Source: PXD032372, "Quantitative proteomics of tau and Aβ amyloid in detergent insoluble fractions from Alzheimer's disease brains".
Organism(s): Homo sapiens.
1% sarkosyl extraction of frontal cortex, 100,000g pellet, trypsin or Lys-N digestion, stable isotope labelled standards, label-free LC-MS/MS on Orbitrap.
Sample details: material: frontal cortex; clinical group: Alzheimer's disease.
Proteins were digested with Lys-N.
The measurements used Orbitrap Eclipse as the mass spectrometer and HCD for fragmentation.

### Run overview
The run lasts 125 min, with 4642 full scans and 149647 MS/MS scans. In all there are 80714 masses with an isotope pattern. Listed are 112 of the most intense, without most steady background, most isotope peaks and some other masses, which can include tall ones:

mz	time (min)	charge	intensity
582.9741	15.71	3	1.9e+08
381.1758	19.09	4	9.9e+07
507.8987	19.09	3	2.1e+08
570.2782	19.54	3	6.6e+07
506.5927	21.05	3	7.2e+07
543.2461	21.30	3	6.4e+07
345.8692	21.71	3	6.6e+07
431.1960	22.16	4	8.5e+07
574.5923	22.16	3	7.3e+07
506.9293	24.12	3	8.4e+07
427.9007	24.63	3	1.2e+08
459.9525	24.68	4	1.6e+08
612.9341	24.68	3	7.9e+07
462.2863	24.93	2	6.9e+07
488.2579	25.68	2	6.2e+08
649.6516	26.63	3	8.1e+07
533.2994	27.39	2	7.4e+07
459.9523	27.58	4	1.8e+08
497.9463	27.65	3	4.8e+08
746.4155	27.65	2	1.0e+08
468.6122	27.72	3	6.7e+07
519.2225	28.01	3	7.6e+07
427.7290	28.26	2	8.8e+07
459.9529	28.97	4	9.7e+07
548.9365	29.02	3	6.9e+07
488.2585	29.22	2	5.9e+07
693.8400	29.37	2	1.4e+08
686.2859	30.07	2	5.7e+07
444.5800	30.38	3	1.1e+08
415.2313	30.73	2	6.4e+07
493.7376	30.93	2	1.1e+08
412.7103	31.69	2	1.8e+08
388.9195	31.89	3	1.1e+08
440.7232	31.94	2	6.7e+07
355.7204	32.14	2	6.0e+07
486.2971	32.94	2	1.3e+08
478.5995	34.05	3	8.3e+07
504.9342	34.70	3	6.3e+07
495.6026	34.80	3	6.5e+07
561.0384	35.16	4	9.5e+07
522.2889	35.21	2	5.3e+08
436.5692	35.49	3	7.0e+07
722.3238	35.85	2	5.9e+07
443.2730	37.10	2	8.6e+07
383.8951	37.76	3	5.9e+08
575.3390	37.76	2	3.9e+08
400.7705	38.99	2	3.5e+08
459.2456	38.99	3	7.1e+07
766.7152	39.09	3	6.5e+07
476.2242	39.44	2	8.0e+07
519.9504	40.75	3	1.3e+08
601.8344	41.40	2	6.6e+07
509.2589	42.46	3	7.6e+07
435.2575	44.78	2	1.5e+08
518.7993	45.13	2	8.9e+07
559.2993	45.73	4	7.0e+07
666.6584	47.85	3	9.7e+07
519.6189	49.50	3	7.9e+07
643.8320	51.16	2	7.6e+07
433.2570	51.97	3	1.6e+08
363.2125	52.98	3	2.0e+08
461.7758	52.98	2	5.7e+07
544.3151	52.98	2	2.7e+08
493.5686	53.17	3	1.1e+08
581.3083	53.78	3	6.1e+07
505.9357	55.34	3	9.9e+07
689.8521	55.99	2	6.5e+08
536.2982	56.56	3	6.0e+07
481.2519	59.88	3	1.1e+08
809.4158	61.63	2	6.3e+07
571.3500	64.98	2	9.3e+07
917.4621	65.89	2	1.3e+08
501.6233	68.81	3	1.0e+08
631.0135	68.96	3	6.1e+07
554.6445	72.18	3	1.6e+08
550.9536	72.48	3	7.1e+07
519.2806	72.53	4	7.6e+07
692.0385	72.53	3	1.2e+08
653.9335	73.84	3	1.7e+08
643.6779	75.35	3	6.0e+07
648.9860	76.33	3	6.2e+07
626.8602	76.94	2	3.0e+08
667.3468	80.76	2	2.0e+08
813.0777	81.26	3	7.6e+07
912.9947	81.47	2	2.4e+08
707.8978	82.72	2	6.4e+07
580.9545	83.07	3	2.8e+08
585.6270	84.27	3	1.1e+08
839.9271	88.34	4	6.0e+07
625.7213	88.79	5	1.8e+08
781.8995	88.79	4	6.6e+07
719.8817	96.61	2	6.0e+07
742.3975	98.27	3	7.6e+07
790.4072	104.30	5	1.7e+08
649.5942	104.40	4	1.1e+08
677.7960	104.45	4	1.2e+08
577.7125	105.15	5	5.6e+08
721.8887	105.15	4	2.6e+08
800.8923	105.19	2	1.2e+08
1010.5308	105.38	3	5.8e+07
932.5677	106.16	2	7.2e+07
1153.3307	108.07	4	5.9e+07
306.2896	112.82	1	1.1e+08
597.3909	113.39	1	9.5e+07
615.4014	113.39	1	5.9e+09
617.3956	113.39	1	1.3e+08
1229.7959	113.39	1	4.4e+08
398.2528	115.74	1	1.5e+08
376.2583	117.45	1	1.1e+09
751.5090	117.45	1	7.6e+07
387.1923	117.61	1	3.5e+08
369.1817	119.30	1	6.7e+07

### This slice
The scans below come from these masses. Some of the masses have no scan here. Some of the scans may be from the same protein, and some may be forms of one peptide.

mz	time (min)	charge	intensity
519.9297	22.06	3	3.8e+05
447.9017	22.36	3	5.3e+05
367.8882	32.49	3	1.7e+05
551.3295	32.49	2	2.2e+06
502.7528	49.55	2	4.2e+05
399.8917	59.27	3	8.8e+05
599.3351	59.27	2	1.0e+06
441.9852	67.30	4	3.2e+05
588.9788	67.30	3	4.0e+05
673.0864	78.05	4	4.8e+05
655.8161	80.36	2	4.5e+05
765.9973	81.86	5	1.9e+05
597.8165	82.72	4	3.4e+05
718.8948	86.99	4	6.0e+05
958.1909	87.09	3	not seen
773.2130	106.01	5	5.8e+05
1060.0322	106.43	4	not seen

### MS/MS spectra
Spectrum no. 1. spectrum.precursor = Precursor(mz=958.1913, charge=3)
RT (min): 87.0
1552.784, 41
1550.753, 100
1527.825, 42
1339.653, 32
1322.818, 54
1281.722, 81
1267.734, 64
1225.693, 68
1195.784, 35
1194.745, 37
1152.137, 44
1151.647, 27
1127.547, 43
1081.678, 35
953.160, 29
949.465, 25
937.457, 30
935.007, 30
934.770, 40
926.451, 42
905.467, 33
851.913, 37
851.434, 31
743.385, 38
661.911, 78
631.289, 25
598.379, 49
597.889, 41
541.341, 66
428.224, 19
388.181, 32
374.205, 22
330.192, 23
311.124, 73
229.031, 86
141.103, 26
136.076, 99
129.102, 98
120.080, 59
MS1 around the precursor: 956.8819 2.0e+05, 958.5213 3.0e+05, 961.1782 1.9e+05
Peak identities: 311.124 = y2, 1339.653 = y11, 1550.753 = y13, 1081.678 = b9, 541.341 = b9²⁺, 1322.818 = b11, 661.911 = b11²⁺, 1151.647 = b20²⁺, 1281.722 = b22²⁺, 120.080 = imm. F, 136.076 = imm. Y
ID: KILRQTEVLLQPNPSARVEEFLYE
Posterior probability: 0.90
Other contenders: -

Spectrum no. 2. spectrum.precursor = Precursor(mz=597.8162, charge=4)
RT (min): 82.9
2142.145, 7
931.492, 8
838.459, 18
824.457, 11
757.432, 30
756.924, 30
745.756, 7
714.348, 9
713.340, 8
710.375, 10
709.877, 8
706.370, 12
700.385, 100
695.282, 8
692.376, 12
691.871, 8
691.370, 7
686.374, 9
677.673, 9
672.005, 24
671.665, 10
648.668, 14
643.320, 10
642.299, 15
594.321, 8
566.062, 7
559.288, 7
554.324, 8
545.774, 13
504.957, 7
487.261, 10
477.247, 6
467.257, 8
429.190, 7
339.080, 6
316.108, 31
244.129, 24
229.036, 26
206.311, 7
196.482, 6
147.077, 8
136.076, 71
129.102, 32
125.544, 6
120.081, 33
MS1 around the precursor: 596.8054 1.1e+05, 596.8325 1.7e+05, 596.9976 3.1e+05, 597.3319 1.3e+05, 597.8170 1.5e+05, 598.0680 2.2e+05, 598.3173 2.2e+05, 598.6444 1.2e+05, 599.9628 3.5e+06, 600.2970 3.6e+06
Peak identities: 316.108 = y2, 429.190 = y3, 642.299 = y5, 713.340 = y6, 487.261 = b4, 700.385 = b12²⁺, 467.257 = b12³⁺, 756.924 = b13²⁺, 504.957 = b13³⁺, 838.459 = b14²⁺, 691.370 = b12-H2O²⁺, 691.871 = b12-NH3²⁺, 136.076 = imm. Y, 692.376 = b12-NH3²⁺ M+1, 757.432 = b13²⁺ M+1
ID: KSRN(+0.98)NILRTSLDLYANVIHC(+57.02)
Posterior probability: 0.80
Other contenders: KSRNN(+0.98)ILRTSLDLYANVIHC(+57.02) (0.05)
The fragments leave the site open.

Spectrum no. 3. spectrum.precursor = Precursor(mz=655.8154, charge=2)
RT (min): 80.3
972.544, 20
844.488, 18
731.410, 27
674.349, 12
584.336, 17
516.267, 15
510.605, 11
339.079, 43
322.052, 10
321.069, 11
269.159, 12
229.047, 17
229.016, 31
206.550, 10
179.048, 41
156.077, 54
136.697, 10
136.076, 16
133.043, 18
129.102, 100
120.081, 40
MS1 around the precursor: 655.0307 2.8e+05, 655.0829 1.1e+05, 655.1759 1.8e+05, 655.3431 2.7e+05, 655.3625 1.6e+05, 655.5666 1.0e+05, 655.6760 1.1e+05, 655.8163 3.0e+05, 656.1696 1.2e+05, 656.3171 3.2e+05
Peak identities: 179.048 = y1, 339.079 = y2, 584.336 = b6, 731.410 = b7, 844.488 = b8, 972.544 = b9, 321.069 = y2-H2O, 120.081 = imm. F, 133.043 = imm. C(cam)
ID: KLGDGLFLQC(+57.02)C(+57.02)
Posterior probability: 0.99
Other contenders: -

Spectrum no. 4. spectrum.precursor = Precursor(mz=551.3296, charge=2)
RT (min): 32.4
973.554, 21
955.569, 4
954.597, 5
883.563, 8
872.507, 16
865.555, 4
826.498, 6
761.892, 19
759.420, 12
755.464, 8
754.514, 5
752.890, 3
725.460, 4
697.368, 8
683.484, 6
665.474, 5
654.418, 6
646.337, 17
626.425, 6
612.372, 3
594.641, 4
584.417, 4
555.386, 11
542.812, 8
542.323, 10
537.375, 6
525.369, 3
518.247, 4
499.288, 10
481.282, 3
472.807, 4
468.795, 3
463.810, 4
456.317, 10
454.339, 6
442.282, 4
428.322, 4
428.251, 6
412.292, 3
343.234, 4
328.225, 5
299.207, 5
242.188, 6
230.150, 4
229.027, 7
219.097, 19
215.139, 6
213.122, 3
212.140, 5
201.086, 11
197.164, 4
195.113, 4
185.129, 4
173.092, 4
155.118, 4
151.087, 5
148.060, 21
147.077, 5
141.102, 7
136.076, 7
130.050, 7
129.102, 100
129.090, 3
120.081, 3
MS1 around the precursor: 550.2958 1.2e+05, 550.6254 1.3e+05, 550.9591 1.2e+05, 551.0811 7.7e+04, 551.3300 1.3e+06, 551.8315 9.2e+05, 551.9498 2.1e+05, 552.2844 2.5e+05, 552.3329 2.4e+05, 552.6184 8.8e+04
Peak identities: 148.060 = y1, 219.097 = y2, 518.247 = y5, 646.337 = y6, 759.420 = y7, 872.507 = y8, 973.554 = y9, 230.150 = b2, 343.234 = b3, 456.317 = b4, 584.417 = b5, 683.484 = b6, 754.514 = b7, 883.563 = b8, 442.282 = b8²⁺, 954.597 = b9, 130.050 = y1-H2O, 201.086 = y2-H2O, 428.251 = y8-NH3²⁺, 212.140 = b2-H2O, 213.122 = b2-NH3, 665.474 = b6-H2O, 865.555 = b8-H2O, 468.795 = b9-H2O²⁺, 428.322 = a4, 542.323 = precursor-H2O²⁺, 542.812 = precursor-NH3²⁺, 215.139 = int TL, 299.207 = int KVA, 328.225 = int TLI, 412.292 = int IKVA, 454.339 = int LIKV
ID: KTLIKVAEAE
Posterior probability: 0.99
Other contenders: -

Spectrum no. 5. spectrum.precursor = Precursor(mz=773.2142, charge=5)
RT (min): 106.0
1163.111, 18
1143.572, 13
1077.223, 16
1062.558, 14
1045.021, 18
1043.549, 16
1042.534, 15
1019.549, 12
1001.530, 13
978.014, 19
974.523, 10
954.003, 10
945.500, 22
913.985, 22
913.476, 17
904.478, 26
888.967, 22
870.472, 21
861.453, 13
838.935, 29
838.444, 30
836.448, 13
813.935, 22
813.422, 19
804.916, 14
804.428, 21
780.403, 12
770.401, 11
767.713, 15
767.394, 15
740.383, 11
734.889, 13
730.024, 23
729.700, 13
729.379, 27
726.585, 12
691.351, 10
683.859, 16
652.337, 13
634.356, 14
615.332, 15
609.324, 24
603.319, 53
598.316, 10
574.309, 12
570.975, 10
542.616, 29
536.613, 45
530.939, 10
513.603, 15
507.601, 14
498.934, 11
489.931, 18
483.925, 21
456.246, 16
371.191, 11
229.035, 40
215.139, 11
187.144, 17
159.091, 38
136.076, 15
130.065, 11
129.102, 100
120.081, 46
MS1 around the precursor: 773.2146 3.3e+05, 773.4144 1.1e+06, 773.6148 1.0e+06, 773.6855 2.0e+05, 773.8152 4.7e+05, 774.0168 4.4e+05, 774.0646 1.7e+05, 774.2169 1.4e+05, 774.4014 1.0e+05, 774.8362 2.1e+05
Peak identities: 634.356 = y5, 838.444 = y14²⁺, 888.967 = y15²⁺, 945.500 = y16²⁺, 1062.558 = y18²⁺, 615.332 = b11²⁺, 683.859 = b12²⁺, 456.246 = b12³⁺, 489.931 = b13³⁺, 513.603 = b14³⁺, 813.422 = b15²⁺, 542.616 = b15³⁺, 913.476 = b17²⁺, 609.324 = b17³⁺, 1043.549 = b19²⁺, 1019.549 = b27³⁺, 120.081 = b2-H2O²⁺, 804.428 = b15-H2O²⁺, 804.916 = b15-NH3²⁺, 861.453 = b16-NH3²⁺, 904.478 = b17-H2O²⁺, 978.014 = b18-H2O²⁺, 159.091 = imm. W, 913.985 = b17²⁺ M+1
ID: KQLGAAERDFIHTASISFLTPLRNFLEGDWKTIS
Posterior probability: 0.90
Other contenders: -

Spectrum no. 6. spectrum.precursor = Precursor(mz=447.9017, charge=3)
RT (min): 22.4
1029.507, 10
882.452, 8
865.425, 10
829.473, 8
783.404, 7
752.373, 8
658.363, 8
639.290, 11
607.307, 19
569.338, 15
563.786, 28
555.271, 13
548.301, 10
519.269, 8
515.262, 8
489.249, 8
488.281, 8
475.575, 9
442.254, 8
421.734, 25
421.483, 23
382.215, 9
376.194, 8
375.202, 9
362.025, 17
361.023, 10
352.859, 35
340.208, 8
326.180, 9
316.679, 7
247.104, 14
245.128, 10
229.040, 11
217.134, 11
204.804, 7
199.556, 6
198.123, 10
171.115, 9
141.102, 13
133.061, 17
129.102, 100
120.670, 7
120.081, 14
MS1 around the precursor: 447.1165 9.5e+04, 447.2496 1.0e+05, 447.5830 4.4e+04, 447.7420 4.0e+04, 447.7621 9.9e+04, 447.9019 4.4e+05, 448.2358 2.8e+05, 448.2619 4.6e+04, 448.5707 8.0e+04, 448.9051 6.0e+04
Peak identities: 133.061 = y1, 247.104 = y2, 375.202 = y3, 488.281 = y4, 882.452 = y7, 1029.507 = y8, 515.262 = y8²⁺, 563.786 = y9²⁺, 376.194 = y9³⁺, 607.307 = y10²⁺, 548.301 = b9²⁺, 865.425 = y7-NH3, 555.271 = y9-NH3²⁺, 198.123 = b2-H2O, 442.254 = b4-H2O, 639.290 = int PFEQH, 752.373 = int PFEQHI, 120.081 = imm. F
ID: KSPFEQHIKNN
Posterior probability: 0.99
Other contenders: -

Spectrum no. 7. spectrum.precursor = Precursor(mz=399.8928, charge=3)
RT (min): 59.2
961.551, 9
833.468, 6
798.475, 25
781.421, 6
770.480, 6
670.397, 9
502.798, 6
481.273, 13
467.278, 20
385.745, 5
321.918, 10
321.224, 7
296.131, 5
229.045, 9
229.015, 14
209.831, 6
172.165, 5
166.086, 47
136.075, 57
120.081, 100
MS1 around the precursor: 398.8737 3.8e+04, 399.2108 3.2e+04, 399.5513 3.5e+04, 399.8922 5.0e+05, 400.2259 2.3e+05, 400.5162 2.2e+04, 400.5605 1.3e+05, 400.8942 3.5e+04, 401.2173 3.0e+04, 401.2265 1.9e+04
Peak identities: 166.086 = y1, 798.475 = b7, 961.551 = b8, 481.273 = b8²⁺, 120.081 = imm. F, 136.075 = imm. Y
ID: KSLRIAEYAF
Posterior probability: 0.90
Other contenders: -

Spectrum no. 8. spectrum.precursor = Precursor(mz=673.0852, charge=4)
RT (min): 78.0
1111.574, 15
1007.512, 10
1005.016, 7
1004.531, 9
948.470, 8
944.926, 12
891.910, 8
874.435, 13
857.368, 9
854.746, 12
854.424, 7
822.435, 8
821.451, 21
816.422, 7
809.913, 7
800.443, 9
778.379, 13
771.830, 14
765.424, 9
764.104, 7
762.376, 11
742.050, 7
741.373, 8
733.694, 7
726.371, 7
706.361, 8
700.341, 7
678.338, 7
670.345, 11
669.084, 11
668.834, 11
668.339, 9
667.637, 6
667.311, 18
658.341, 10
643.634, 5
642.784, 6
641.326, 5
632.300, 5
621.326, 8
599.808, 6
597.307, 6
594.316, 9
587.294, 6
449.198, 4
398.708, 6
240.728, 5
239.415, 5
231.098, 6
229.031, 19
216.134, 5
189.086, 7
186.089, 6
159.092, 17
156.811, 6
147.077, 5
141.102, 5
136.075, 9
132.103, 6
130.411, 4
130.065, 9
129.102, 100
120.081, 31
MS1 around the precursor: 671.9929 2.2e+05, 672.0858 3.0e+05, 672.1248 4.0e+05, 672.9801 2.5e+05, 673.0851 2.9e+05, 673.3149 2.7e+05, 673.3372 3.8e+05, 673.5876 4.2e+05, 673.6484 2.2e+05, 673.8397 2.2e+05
Peak identities: 778.379 = y6, 809.913 = y14²⁺, 874.435 = y15²⁺, 854.424 = y22³⁺, 587.294 = b5, 658.341 = b6, 706.361 = b12²⁺, 231.098 = y2-H2O, 1007.512 = y17-H2O²⁺, 641.326 = b6-NH3, 668.834 = precursor-NH3⁴⁺, 120.081 = imm. F, 159.092 = imm. W, 669.084 = precursor-NH3⁴⁺ M+1
ID: KTELDAHFENLLARADSTKNWTE
Posterior probability: 0.90
Other contenders: -

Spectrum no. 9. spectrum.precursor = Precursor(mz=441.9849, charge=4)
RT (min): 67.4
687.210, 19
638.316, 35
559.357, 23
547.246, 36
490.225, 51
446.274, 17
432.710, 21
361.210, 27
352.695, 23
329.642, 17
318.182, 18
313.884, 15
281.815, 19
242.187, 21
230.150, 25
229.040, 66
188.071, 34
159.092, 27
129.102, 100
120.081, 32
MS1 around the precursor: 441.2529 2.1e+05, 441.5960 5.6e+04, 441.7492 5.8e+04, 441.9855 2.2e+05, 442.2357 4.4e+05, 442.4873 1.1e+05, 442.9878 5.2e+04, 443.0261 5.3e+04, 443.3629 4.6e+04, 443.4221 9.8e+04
Peak identities: 318.182 = y2, 446.274 = y3, 559.357 = y4, 352.695 = b7²⁺, 432.710 = b8²⁺, 490.225 = b9²⁺, 547.246 = b10²⁺, 120.081 = imm. F, 159.092 = imm. W
ID: KRFASGGC(+57.02)DNLIKLW
Posterior probability: 0.99
Other contenders: -

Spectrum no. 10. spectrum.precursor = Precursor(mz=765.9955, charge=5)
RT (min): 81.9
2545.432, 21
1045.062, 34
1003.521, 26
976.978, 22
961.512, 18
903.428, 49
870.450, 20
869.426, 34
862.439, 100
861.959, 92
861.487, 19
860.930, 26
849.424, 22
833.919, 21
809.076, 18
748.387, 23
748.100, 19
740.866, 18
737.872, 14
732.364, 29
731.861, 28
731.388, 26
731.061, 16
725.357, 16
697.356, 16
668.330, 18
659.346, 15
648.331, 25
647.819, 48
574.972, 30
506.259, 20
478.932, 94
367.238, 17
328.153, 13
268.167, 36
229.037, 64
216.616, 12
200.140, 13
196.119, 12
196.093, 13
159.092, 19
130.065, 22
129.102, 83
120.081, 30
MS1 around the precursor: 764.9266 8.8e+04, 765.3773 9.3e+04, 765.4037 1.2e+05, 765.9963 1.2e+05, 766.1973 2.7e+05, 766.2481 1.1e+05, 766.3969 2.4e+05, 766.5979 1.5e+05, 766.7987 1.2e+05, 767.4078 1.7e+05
Peak identities: 506.259 = y4, 1003.521 = y9, 861.959 = y16²⁺, 574.972 = y16³⁺, 1045.062 = y20²⁺, 647.819 = b12²⁺, 697.356 = b13²⁺, 740.866 = b14²⁺, 833.919 = b15²⁺, 869.426 = b16²⁺, 731.861 = b14-H2O²⁺, 732.364 = b14-NH3²⁺, 860.930 = b16-NH3²⁺, 268.167 = int PAV, 159.092 = imm. W
ID: KINNAHTIGC(+57.02)NAVSWAPAVVPGSLIDHPSGQKPNYI
Posterior probability: 0.60
Other contenders: -

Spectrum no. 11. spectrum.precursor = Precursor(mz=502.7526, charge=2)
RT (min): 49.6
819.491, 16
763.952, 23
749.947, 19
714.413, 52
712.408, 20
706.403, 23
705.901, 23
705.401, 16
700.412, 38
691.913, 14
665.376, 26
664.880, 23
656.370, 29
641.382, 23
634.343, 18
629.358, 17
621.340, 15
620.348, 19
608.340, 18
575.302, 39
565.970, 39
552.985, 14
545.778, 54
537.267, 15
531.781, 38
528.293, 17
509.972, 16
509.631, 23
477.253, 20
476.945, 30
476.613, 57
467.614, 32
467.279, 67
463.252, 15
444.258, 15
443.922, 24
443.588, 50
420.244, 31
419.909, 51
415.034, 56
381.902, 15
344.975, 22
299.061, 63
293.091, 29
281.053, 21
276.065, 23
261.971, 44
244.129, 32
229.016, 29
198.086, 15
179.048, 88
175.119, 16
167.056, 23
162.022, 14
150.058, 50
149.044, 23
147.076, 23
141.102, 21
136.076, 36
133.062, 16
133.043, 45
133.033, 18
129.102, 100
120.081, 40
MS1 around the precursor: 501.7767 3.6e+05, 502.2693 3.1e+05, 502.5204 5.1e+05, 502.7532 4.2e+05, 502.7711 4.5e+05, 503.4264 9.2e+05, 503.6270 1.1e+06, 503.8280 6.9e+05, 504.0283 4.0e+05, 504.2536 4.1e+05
Peak identities: 179.048 = y1, 293.091 = y2, 528.293 = b4, 641.382 = b5, 712.408 = b6, 276.065 = y2-NH3, 133.043 = imm. C(cam)
ID: KVWNLANC(+57.02)
Posterior probability: 0.75
Other contenders: -

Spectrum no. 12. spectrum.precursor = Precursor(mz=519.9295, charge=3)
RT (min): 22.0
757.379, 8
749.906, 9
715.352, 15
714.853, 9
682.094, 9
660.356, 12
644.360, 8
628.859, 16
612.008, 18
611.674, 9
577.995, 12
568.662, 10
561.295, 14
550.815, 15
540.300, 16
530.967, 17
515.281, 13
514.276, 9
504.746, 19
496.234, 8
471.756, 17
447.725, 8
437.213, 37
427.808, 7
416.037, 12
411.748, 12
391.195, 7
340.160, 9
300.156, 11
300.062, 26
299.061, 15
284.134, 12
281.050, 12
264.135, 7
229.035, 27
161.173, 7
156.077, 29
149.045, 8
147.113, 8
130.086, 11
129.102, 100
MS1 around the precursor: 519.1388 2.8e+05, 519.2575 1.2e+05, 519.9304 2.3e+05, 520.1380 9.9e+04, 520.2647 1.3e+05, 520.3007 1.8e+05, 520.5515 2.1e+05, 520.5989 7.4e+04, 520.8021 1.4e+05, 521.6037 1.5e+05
Peak identities: 156.077 = y1, 340.160 = y3, 437.213 = y4, 715.352 = y13²⁺, 757.379 = b7, 447.725 = b8²⁺, 504.746 = b9²⁺, 561.295 = b10²⁺, 496.234 = b9-NH3²⁺
ID: KGNIETNHNLPPSH
Posterior probability: 0.99
Other contenders: -

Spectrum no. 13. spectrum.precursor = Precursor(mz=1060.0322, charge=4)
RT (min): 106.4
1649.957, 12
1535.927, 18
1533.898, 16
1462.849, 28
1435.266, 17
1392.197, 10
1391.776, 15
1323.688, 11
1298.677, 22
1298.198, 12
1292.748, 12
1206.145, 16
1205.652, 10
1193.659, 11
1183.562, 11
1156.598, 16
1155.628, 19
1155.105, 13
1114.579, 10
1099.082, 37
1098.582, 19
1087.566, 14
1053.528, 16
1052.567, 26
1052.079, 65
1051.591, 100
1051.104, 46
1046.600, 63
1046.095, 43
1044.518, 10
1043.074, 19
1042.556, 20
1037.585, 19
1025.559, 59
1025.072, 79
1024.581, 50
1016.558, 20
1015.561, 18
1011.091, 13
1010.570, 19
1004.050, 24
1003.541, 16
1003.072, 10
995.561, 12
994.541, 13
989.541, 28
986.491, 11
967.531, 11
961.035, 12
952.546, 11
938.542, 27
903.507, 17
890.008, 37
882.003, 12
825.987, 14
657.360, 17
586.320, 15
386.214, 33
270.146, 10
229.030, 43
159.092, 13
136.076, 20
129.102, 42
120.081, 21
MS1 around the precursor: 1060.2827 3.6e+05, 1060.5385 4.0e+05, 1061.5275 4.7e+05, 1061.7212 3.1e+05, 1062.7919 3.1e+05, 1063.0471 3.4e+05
Peak identities: 961.035 = y16²⁺, 989.541 = y17²⁺, 1098.582 = y19²⁺, 1155.105 = y20²⁺, 1205.652 = y21²⁺, 1298.198 = y23²⁺, 1183.562 = b11, 1042.556 = y9-NH3, 120.081 = imm. F, 136.076 = imm. Y, 159.092 = imm. W, 1099.082 = y19²⁺ M+1, 1206.145 = y21²⁺ M+1
ID: KAEPPQC(+57.02)TSLAWSADGQTLFAGYTDNLVRVWQVTIGTR
Posterior probability: 0.60
Other contenders: -

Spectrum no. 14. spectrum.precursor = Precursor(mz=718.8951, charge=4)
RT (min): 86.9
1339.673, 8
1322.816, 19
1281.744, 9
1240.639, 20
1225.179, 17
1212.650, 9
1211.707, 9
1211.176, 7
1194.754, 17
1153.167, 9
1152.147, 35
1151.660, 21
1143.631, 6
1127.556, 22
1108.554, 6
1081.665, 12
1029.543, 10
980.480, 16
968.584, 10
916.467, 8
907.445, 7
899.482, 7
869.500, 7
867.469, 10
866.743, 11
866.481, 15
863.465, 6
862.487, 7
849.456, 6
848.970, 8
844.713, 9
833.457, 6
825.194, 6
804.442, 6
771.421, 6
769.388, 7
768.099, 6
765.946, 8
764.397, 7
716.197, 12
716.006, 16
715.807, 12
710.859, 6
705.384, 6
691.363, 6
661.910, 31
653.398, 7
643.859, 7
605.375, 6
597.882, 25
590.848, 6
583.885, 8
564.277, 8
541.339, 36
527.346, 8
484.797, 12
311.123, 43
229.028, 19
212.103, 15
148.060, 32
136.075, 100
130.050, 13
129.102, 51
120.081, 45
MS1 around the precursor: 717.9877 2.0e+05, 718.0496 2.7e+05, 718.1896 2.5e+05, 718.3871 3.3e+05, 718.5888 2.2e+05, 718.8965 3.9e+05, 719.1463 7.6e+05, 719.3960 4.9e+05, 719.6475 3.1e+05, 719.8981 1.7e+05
Same neutral mass as scan 1, in a different charge state and at about the same time. The peaks in common include scan 1's b9, b9²⁺, b11, b11²⁺ and y2.
Peak identities: 148.060 = y1, 311.123 = y2, 968.584 = b8, 484.797 = b8²⁺, 1081.665 = b9, 541.339 = b9²⁺, 1194.754 = b10, 597.882 = b10²⁺, 1322.816 = b11, 661.910 = b11²⁺, 768.099 = b20³⁺, 1225.179 = b21²⁺, 130.050 = y1-H2O, 1108.554 = y19-H2O²⁺, 653.398 = b11-NH3²⁺, 212.103 = int PN, 120.081 = imm. F, 136.075 = imm. Y
ID: KILRQTEVLLQPNPSARVEEFLYE
Posterior probability: 0.90
Other contenders: -

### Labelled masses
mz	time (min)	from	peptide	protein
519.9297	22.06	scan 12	KGNIETNHNLPPSH	IDH3G
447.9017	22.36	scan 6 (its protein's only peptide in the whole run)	KSPFEQHIKNN	FAM3C (rests on one peptide)
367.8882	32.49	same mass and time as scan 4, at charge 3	KTLIKVAEAE	SH3GLB2
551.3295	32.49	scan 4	KTLIKVAEAE	SH3GLB2
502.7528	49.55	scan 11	KVWNLANC(+57.02) (uncertain)	RACK1, if the peptide is right
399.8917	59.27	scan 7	KSLRIAEYAF	IDH3G
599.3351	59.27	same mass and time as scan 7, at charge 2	KSLRIAEYAF	IDH3G
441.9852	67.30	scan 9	KRFASGGC(+57.02)DNLIKLW	SEC13
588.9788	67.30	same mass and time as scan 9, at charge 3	KRFASGGC(+57.02)DNLIKLW	SEC13
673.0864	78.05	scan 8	KTELDAHFENLLARADSTKNWTE	SH3GLB2
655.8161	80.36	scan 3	KLGDGLFLQC(+57.02)C(+57.02)	IDH3G (or a close relative)
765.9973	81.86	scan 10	KINNAHTIGC(+57.02)NAVSWAPAVVPGSLIDHPSGQKPNYI (uncertain)	SEC13, if the peptide is right
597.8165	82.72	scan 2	KSRN(+0.98)NILRTSLDLYANVIHC(+57.02) (site uncertain)	IDH3G
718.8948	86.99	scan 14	KILRQTEVLLQPNPSARVEEFLYE	SH3GLB2
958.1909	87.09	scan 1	KILRQTEVLLQPNPSARVEEFLYE	SH3GLB2
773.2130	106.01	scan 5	KQLGAAERDFIHTASISFLTPLRNFLEGDWKTIS	SH3GLB2
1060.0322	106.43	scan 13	KAEPPQC(+57.02)TSLAWSADGQTLFAGYTDNLVRVWQVTIGTR (uncertain)	RACK1, if the peptide is right

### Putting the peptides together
- Scans 1, 4, 5, 8 and 14: 4 peptides of Endophilin-B2 (SH3GLB2, Q9NR46). These scans cover residues 32-78 and 113-156 of its 395 residues.
- Scans 2, 3, 7 and 12: 4 peptides of Isocitrate dehydrogenase [NAD] subunit gamma, mitochondrial (IDH3G, P51553). These scans cover residues 115-148, 196-205 and 226-236 of its 393 residues. 1 of the peptides could also come from a close relative.